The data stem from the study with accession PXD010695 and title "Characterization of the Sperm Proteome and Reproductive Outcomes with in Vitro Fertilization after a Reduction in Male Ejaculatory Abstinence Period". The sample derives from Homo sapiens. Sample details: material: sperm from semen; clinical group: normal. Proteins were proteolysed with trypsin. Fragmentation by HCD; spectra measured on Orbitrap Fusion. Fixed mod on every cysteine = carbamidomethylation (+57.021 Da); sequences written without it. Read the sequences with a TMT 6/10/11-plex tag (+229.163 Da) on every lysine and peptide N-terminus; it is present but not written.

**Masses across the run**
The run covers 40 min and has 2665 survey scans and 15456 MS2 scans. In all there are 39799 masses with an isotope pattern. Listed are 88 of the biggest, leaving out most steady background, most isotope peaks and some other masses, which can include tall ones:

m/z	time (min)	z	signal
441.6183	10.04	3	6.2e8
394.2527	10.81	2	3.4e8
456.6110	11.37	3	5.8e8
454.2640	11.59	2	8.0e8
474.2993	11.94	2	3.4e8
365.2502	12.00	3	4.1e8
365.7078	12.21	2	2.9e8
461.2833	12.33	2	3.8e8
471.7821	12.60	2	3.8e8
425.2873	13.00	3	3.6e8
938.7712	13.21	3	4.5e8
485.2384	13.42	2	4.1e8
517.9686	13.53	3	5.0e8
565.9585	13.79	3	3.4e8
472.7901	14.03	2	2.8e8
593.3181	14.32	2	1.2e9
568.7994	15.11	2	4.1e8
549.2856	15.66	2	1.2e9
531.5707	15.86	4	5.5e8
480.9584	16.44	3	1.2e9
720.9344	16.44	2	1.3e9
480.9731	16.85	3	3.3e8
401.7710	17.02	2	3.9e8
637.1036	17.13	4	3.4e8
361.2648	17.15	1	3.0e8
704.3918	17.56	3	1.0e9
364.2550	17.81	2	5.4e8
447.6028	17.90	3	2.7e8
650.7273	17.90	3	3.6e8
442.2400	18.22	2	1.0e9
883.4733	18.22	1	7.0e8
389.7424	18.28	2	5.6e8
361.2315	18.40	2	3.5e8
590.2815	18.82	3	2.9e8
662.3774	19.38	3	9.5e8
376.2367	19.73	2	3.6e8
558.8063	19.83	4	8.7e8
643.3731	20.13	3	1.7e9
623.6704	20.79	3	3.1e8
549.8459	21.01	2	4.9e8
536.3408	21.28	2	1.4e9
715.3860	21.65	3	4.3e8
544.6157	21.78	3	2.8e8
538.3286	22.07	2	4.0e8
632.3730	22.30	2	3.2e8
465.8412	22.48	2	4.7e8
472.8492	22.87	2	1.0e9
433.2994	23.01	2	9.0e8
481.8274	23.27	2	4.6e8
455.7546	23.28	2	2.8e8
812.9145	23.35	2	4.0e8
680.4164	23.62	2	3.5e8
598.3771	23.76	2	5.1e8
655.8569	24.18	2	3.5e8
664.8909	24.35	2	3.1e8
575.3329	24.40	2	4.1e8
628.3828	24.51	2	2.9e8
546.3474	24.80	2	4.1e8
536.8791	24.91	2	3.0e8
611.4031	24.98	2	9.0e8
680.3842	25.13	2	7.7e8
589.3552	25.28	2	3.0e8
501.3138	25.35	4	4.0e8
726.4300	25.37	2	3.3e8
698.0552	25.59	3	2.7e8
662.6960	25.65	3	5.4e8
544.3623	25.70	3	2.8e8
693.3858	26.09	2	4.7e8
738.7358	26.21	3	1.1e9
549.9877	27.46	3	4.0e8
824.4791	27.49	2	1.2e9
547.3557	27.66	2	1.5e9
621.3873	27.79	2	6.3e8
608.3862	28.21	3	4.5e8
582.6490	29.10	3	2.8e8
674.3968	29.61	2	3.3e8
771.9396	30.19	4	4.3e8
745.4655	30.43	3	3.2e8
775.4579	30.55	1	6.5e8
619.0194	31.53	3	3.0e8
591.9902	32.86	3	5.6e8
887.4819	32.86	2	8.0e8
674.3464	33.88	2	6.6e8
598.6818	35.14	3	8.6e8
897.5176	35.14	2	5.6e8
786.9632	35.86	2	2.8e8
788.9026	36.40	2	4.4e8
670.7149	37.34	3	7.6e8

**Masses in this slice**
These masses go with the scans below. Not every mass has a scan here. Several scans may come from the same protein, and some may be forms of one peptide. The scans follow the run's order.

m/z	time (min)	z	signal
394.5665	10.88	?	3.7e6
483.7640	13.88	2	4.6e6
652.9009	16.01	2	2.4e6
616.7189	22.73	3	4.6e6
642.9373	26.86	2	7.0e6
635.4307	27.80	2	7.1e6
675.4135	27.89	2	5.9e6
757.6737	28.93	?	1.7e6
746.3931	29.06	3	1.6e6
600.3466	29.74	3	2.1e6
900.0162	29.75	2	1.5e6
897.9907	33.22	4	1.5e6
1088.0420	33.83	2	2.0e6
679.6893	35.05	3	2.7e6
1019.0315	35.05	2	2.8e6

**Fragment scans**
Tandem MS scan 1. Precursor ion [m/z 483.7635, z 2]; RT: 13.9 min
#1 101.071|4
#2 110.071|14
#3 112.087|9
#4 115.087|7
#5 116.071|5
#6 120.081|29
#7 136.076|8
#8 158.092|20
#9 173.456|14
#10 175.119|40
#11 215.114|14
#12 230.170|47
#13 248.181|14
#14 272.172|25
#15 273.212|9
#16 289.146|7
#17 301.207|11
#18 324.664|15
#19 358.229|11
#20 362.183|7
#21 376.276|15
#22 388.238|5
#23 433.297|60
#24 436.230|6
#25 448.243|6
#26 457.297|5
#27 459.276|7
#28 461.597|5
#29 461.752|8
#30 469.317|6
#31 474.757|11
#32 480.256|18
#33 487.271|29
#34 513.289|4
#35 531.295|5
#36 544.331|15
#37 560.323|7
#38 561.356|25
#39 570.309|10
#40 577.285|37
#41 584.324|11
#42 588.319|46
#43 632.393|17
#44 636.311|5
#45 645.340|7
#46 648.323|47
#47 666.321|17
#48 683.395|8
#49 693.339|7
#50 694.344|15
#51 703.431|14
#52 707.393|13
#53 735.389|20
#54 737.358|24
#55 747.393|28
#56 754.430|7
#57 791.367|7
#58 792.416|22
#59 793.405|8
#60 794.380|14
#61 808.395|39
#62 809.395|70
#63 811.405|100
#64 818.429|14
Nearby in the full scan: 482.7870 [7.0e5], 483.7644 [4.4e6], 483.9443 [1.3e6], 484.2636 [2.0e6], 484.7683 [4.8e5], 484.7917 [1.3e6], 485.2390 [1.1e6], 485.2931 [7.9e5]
Possible peptides:
#1 AGETFGR [high]
Protein: Hydrocephalus-inducing protein homolog (HYDIN, Q4G0P3)
Marked peaks: 112.09 [immonium R-NH3], 120.08 [immonium F], 158.09 [y1-NH3], 175.12 [y1], 215.11 [y2-NH3], 230.17 [whole tag], 273.21 [a1], 301.21 [b1], 358.23 [b2], 362.18 [y3-NH3], 459.28 [a3], 474.76 [p-H2O 2+], 480.26 [y4], 487.27 [b3], 560.32 [a4], 570.31 [b4-H2O], 588.32 [b4], 666.32 [y6], 707.39 [a5], 735.39 [b5], 792.42 [b6]

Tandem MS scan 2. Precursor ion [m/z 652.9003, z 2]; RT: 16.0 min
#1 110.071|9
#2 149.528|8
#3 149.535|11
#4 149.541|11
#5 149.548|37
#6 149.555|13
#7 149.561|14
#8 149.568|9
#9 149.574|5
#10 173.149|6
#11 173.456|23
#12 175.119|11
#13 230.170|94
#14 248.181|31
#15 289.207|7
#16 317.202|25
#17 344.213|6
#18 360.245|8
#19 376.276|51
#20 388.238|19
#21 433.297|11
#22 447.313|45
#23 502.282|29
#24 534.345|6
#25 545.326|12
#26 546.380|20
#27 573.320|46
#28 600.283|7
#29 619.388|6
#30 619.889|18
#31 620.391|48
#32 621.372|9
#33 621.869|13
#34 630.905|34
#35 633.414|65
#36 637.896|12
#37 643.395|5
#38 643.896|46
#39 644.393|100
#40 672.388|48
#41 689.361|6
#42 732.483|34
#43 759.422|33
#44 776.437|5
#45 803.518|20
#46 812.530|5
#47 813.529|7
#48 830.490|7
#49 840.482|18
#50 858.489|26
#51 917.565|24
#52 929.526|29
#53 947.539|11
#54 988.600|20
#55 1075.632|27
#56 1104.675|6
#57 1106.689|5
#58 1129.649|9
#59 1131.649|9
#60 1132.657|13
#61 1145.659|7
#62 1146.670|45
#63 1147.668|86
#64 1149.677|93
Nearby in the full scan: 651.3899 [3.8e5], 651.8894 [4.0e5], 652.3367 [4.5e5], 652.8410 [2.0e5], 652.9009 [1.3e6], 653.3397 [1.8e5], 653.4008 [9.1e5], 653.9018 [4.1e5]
Possible peptides:
#1 SANAVSVAK [high]
Protein: Hydrocephalus-inducing protein homolog (HYDIN, Q4G0P3)
Marked peaks: 230.17 [whole tag], 289.21 [a1], 317.20 [b1], 360.25 [a2], 376.28 [y1], 388.24 [b2], 447.31 [y2], 502.28 [b3], 545.33 [a4], 546.38 [y3], 573.32 [b4], 633.41 [y4], 643.90 [p-H2O 2+], 644.39 [p-NH3 2+], 672.39 [b5], 732.48 [y5], 759.42 [b6], 803.52 [y6], 830.49 [a7], 840.48 [b7-H2O], 858.49 [b7], 917.57 [y7], 929.53 [b8], 988.60 [y8]

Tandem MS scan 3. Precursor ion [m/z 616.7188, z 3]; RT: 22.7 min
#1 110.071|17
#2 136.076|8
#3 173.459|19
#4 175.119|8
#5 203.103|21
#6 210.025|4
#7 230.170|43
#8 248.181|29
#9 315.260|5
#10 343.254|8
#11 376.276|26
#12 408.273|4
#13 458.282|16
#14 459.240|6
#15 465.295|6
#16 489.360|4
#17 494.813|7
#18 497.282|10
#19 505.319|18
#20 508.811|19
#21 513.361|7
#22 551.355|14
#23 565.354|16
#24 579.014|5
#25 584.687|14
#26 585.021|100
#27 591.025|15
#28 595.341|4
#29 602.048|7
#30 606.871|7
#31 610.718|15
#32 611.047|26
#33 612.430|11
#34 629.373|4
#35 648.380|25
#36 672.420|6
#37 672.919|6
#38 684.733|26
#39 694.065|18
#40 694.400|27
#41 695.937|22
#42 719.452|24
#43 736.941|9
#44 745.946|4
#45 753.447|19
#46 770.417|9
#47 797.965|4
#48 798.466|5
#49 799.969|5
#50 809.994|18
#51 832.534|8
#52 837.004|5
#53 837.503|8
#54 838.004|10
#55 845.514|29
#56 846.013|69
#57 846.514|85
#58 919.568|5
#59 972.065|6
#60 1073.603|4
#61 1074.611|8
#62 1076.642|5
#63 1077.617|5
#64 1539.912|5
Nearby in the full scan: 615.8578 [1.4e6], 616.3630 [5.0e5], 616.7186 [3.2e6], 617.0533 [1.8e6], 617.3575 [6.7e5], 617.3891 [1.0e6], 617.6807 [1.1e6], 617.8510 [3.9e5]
Possible peptides:
#1 LDKNSLTIEK [high]
Protein: Hydrocephalus-inducing protein homolog (HYDIN, Q4G0P3)
Marked peaks: 230.17 [whole tag], 315.26 [a1], 343.25 [b1], 376.28 [y1], 408.27 [b3 2+], 458.28 [b2], 465.30 [b4 2+], 505.32 [y2], 508.81 [b5 2+], 565.35 [b6 2+], 606.87 [b7-H2O 2+], 610.72 [p-H2O 3+], 611.05 [p-NH3 3+], 672.42 [b8 2+], 672.92 [b8 2+ M+1], 695.94 [y8 2+], 719.45 [y4], 736.94 [b9 2+], 753.45 [y9 2+], 832.53 [y5], 919.57 [y6]

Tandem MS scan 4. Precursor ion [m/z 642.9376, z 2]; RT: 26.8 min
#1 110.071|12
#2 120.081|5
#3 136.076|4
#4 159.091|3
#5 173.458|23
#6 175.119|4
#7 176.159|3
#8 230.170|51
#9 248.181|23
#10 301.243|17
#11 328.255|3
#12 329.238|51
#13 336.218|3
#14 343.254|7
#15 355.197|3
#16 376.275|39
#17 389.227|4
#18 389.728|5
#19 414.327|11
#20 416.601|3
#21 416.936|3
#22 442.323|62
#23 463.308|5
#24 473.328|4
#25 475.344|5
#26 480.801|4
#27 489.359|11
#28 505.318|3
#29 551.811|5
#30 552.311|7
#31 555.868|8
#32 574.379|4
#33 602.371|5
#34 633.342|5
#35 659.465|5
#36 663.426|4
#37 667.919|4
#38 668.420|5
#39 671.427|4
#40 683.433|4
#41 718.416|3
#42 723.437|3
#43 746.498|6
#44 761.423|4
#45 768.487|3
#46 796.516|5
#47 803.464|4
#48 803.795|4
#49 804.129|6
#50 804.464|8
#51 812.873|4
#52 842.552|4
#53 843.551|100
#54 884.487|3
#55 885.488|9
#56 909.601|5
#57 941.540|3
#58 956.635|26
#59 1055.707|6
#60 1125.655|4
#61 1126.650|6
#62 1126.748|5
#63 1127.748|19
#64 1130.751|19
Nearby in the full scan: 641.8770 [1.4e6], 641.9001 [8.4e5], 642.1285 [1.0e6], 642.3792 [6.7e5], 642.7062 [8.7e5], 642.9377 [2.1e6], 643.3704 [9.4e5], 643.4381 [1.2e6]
Possible peptides:
#1 VIPSGIIK [high]
Protein: Hydrocephalus-inducing protein homolog (HYDIN, Q4G0P3)
Marked peaks: 230.17 [whole tag], 301.24 [a1], 329.24 [b1], 355.20 [IPSG internal], 376.28 [y1], 414.33 [a2], 442.32 [b2], 489.36 [y2], 659.47 [y4], 683.43 [b5], 746.50 [y5], 796.52 [b6], 843.55 [y6], 909.60 [b7], 956.64 [y7]

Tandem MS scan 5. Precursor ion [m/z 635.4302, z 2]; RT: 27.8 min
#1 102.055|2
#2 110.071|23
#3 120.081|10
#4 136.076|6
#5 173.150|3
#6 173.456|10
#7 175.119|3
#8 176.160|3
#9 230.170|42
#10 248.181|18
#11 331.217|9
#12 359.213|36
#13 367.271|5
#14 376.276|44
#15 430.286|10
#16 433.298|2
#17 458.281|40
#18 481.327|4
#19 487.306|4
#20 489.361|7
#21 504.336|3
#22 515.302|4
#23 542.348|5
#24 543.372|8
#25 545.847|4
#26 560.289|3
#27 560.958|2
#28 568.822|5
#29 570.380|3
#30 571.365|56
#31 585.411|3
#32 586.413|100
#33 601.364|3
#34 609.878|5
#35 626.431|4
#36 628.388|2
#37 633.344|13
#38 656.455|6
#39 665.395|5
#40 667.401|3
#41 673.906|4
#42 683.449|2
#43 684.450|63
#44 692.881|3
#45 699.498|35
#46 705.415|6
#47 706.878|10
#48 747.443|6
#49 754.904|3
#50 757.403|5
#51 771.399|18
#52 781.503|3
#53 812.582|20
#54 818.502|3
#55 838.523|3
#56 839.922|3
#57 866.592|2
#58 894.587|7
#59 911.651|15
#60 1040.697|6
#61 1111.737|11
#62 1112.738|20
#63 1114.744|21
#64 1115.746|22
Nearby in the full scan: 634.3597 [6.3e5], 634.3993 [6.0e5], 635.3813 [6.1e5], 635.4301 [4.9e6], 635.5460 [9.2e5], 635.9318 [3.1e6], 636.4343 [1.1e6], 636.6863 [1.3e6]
Possible peptides:
#1 EVILPIK [high]
Protein: Hydrocephalus-inducing protein homolog (HYDIN, Q4G0P3)
Marked peaks: 102.06 [immonium E], 230.17 [whole tag], 331.22 [a1], 359.21 [b1], 376.28 [y1], 430.29 [a2], 458.28 [b2], 489.36 [y2], 543.37 [a3], 571.37 [b3], 586.41 [y3], 626.43 [p-H2O 2+], 656.46 [a4], 684.45 [b4], 699.50 [y4], 781.50 [b5], 812.58 [y5], 866.59 [a6], 894.59 [b6], 911.65 [y6]

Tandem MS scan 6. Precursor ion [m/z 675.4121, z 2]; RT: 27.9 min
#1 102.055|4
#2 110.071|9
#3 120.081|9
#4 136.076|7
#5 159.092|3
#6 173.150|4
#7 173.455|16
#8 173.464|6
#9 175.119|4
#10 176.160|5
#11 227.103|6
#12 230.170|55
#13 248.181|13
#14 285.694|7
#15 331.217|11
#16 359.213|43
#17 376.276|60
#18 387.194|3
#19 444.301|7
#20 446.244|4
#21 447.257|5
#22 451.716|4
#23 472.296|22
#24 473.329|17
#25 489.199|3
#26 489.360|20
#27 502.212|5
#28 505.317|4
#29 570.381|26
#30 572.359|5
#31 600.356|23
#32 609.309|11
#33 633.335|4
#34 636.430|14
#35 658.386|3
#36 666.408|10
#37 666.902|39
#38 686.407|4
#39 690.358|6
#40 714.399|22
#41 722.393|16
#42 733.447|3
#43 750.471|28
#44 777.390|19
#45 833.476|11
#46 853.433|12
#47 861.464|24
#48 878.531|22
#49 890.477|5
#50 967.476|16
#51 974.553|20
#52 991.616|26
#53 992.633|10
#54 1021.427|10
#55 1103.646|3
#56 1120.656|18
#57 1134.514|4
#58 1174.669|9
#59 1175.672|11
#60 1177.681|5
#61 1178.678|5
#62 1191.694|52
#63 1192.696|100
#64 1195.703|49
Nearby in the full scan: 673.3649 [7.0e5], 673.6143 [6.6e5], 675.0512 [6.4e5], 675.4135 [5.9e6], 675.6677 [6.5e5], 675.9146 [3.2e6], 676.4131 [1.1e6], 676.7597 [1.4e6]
Possible peptides:
#1 ELQNFLK [high]
Protein: 1-phosphatidylinositol 4,5-bisphosphate phosphodiesterase delta-1 (PLCD1, P51178)
Marked peaks: 102.06 [immonium E], 120.08 [immonium F], 230.17 [whole tag], 331.22 [a1], 359.21 [b1], 376.28 [y1], 444.30 [a2], 472.30 [b2], 489.36 [y2], 572.36 [a3], 600.36 [b3], 636.43 [y3], 666.41 [p-H2O 2+], 666.90 [p-NH3 2+], 686.41 [a4], 714.40 [b4], 733.45 [y4-NH3], 750.47 [y4], 833.48 [a5], 861.46 [b5], 878.53 [y5], 974.55 [b6], 991.62 [y6]

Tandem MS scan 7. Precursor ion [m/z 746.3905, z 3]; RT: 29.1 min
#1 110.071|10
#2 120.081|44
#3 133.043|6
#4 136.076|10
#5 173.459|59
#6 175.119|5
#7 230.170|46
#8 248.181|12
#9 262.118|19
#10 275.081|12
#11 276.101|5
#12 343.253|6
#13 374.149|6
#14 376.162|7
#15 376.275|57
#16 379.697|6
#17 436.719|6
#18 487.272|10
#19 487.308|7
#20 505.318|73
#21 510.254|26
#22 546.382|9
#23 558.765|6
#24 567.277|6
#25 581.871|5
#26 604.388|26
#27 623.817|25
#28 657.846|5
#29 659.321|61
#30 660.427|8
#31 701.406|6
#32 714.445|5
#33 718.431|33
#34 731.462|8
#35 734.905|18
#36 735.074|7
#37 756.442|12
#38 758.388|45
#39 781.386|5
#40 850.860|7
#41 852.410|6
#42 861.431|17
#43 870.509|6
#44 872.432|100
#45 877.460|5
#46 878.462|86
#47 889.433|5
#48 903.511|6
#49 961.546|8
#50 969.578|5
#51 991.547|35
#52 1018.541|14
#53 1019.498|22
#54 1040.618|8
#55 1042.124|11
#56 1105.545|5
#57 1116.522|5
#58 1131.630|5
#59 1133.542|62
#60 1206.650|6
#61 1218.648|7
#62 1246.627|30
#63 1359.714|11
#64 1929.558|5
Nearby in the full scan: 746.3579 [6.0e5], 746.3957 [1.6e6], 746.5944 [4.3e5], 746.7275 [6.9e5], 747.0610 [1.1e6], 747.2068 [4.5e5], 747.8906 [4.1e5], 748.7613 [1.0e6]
Possible peptides:
#1 QEGDVNFNLICNVEK [high]
Protein: Hydrocephalus-inducing protein homolog (HYDIN, Q4G0P3)
Marked peaks: 120.08 [immonium F], 133.04 [immonium C(cam)], 230.17 [whole tag], 262.12 [NF internal], 275.08 [CN internal], 374.15 [CNV internal], 376.16 [NFN internal], 376.28 [y1], 487.27 [b2], 487.31 [y2-H2O], 505.32 [y2], 604.39 [y3], 659.32 [b4], 701.41 [y4-NH3], 718.43 [y4], 758.39 [b5], 861.43 [y5-NH3], 872.43 [b6], 878.46 [y5], 991.55 [y6], 1019.50 [b7], 1105.55 [a8], 1116.52 [b8-NH3], 1133.54 [b8], 1246.63 [b9], 1359.71 [b10]

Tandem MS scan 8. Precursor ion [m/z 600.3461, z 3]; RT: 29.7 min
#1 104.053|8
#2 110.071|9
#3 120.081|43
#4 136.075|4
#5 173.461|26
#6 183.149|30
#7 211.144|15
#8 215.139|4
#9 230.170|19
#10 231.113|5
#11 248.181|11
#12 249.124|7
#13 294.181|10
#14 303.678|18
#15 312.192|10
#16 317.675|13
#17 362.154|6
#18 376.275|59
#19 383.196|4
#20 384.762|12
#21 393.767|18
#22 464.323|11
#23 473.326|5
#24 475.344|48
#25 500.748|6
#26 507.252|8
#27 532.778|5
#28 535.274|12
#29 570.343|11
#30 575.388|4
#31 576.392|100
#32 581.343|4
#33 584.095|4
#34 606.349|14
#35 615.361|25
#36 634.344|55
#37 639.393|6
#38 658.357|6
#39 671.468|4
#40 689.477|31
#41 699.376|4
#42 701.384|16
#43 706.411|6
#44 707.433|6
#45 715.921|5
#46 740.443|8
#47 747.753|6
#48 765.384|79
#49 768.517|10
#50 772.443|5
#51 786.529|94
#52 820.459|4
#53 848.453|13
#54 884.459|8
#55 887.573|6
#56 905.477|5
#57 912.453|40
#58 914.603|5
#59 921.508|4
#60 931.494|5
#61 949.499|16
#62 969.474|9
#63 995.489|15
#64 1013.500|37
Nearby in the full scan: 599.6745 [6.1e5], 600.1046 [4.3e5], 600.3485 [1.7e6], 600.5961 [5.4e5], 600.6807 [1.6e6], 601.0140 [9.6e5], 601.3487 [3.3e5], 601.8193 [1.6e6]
Possible peptides:
#1 TM(+15.99)GVMFTPLTVK [high]
Protein: Eukaryotic translation initiation factor 3 subunit F (EIF3F, O00303)
Marked peaks: 104.05 [immonium M], 120.08 [immonium F], 183.15 [PL-CO internal], 211.14 [PL internal], 215.14 [LT internal], 230.17 [whole tag], 231.11 [FT-H2O internal], 249.12 [FT internal], 294.18 [TPL-H2O internal], 312.19 [TPL internal], 376.28 [y1], 384.76 [y5-H2O 2+], 393.77 [y5 2+], 475.34 [y2], 535.27 [b3], 570.34 [b4-CH4SO], 576.39 [y3], 606.35 [a4], 634.34 [b4], 671.47 [y4-H2O], 689.48 [y4], 701.38 [b5-CH4SO], 765.38 [b5], 768.52 [y5-H2O], 786.53 [y5], 848.45 [b6-CH4SO], 884.46 [a6], 887.57 [y6], 912.45 [b6], 949.50 [b7-CH4SO], 995.49 [b7-H2O], 1013.50 [b7]

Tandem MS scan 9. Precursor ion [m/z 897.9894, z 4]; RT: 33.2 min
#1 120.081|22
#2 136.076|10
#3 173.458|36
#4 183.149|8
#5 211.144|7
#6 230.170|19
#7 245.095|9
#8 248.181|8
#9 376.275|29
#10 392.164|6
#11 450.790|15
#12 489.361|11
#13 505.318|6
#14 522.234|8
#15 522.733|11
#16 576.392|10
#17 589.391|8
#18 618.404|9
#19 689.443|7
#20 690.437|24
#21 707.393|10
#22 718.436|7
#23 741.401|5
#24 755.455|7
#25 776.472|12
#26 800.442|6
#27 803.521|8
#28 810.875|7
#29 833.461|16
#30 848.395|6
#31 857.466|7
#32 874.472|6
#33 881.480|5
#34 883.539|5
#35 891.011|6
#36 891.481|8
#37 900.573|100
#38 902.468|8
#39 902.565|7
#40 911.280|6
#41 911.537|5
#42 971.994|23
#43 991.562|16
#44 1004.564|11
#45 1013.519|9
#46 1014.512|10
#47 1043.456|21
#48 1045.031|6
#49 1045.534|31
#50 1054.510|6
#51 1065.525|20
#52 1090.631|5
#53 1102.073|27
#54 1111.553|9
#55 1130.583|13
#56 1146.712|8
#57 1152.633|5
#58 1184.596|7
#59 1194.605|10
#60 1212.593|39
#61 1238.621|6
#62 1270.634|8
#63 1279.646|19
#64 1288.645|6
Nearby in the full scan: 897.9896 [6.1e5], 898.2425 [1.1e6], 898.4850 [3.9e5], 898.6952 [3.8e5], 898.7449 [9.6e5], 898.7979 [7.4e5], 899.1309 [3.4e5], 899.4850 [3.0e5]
Possible peptides:
#1 FLVEDYDASSKNDFIGQSTIPLNSLK [high]
Protein: 1-phosphatidylinositol 4,5-bisphosphate phosphodiesterase delta-1 (PLCD1, P51178)
Marked peaks: 120.08 [immonium F], 136.08 [immonium Y], 183.15 [IP-CO internal], 211.14 [IP internal], 230.17 [whole tag], 376.28 [y1], 450.79 [y6 2+], 489.36 [y2], 576.39 [y3], 589.39 [b3], 690.44 [y4], 718.44 [b4], 803.52 [y5], 833.46 [b5], 857.47 [b11 2+], 883.54 [y6-NH3], 900.57 [y6], 971.99 [b13 2+], 1045.53 [b14 2+], 1102.07 [b15 2+], 1111.55 [b7], 1130.58 [b16 2+], 1194.61 [b17 2+], 1279.65 [b19-H2O 2+], 1288.65 [b19 2+]

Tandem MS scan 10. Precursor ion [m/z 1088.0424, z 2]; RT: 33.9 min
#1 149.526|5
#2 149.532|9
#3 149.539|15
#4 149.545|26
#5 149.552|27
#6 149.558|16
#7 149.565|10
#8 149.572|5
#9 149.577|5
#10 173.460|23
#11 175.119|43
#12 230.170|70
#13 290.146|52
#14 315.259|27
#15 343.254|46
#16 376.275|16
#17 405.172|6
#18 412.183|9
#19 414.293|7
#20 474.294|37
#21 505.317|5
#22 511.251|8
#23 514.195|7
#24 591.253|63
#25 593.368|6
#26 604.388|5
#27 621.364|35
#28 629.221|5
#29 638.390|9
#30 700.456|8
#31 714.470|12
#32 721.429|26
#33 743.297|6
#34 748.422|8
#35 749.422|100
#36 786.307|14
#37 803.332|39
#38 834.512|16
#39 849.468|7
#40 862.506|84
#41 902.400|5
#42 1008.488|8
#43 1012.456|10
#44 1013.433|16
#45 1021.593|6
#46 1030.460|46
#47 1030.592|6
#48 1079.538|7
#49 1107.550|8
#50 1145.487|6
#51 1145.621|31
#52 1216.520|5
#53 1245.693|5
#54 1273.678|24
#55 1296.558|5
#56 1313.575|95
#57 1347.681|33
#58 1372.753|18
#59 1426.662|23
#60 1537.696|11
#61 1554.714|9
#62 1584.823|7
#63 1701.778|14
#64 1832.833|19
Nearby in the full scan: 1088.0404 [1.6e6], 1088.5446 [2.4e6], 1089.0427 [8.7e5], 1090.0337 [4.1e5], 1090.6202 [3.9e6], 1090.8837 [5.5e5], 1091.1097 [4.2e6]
Possible peptides:
#1 IMFQLPADQVPDWDDR [high]
Protein: Hydrocephalus-inducing protein homolog (HYDIN, Q4G0P3)
Marked peaks: 175.12 [y1], 230.17 [whole tag], 290.15 [y2], 315.26 [a1], 343.25 [b1], 405.17 [y3], 412.18 [PADQ internal], 474.29 [b2], 511.25 [PADQV internal], 514.20 [PDWD internal], 591.25 [y4], 593.37 [a3], 621.36 [b3], 629.22 [PDWDD internal], 721.43 [a4], 749.42 [b4], 786.31 [y6-NH3], 803.33 [y6], 834.51 [a5], 862.51 [b5], 902.40 [y7], 1012.46 [y8-H2O], 1013.43 [y8-NH3], 1030.46 [y8], 1030.59 [b7], 1145.49 [y9], 1145.62 [b8], 1216.52 [y10], 1245.69 [a9], 1273.68 [b9], 1296.56 [y11-NH3], 1313.58 [y11], 1372.75 [b10], 1426.66 [y12], 1537.70 [y13-NH3], 1554.71 [y13], 1584.82 [b12], 1701.78 [y14], 1832.83 [y15]

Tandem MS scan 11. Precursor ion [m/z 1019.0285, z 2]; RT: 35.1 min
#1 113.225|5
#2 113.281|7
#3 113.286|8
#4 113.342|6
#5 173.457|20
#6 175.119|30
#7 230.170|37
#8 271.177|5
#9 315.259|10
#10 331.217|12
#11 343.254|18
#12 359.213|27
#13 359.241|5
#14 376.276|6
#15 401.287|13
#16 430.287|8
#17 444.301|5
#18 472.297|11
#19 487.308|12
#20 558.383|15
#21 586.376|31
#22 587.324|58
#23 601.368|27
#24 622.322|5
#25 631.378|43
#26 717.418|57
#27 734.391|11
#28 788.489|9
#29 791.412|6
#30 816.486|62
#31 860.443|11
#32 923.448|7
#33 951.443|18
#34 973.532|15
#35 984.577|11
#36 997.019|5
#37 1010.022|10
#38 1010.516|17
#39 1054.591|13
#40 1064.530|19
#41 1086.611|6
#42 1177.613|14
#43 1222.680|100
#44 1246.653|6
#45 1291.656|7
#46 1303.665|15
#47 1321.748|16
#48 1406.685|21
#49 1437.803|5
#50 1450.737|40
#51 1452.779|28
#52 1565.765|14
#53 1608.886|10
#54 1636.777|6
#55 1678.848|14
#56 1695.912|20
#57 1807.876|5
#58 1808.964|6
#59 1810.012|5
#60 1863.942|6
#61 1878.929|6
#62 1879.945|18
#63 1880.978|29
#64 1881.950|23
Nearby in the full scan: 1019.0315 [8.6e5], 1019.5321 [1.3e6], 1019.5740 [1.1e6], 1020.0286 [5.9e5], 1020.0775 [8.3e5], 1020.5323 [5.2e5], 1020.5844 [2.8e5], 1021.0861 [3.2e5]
Possible peptides:
#1 ELDFGCILNDTELIR [high]
Protein: Hydrocephalus-inducing protein homolog (HYDIN, Q4G0P3)
Marked peaks: 175.12 [y1], 230.17 [whole tag], 271.18 [y2-NH3], 331.22 [a1], 359.21 [b1], 401.29 [y3], 444.30 [a2], 472.30 [b2], 587.32 [b3], 631.38 [y5], 734.39 [b4], 791.41 [b5], 860.44 [y7], 923.45 [a6], 951.44 [b6], 973.53 [y8], 1010.02 [p-H2O 2+], 1010.52 [p-NH3 2+], 1064.53 [b7], 1086.61 [y9], 1177.61 [b8], 1246.65 [y10], 1291.66 [b9], 1303.67 [y11], 1406.69 [b10], 1450.74 [y12], 1565.77 [y13], 1636.78 [b12], 1678.85 [y14]
Likely interfering peptide: LSGVMVPAPIQDLEALR, charge 2, m/z 1019.58; its peaks: 359.24 [y3], 430.29 [b2], 487.31 [b3], 586.38 [b4], 601.37 [y5], 717.42 [b5], 816.49 [b6], 984.58 [b8], 1054.59 [y9], 1222.68 [y11], 1321.75 [y12], 1437.80 [b12], 1452.78 [y13], 1608.89 [y15], 1695.91 [y16]

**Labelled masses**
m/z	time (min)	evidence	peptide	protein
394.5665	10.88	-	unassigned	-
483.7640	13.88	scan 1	AGETFGR	HYDIN
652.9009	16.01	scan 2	SANAVSVAK	HYDIN
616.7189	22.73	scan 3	LDKNSLTIEK	HYDIN
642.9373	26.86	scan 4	VIPSGIIK	HYDIN
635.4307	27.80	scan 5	EVILPIK	HYDIN
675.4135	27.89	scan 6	ELQNFLK	PLCD1
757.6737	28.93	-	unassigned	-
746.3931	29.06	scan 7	QEGDVNFNLICNVEK	HYDIN
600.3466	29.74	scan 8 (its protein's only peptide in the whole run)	TM(+15.99)GVMFTPLTVK	EIF3F (rests on one peptide)
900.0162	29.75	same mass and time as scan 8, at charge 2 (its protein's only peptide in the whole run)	TM(+15.99)GVMFTPLTVK	EIF3F (rests on one peptide)
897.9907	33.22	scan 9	FLVEDYDASSKNDFIGQSTIPLNSLK	PLCD1
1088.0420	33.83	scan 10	IMFQLPADQVPDWDDR	HYDIN
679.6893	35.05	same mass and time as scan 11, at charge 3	ELDFGCILNDTELIR	HYDIN
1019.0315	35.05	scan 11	ELDFGCILNDTELIR	HYDIN

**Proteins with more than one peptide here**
- Scans 1, 2, 3, 4, 5, 7, 10 and 11: 8 peptides of Hydrocephalus-inducing protein homolog (HYDIN, Q4G0P3). These scans cover residues 299-308, 1173-1187, 1673-1679, 2050-2058, 3733-3748, 4159-4173, 4829-4836 and 4898-4904 of its 5121 residues.
- Scans 6 and 9: 2 peptides of 1-phosphatidylinositol 4,5-bisphosphate phosphodiesterase delta-1 (PLCD1, P51178). These scans cover residues 164-170 and 702-727 of its 756 residues.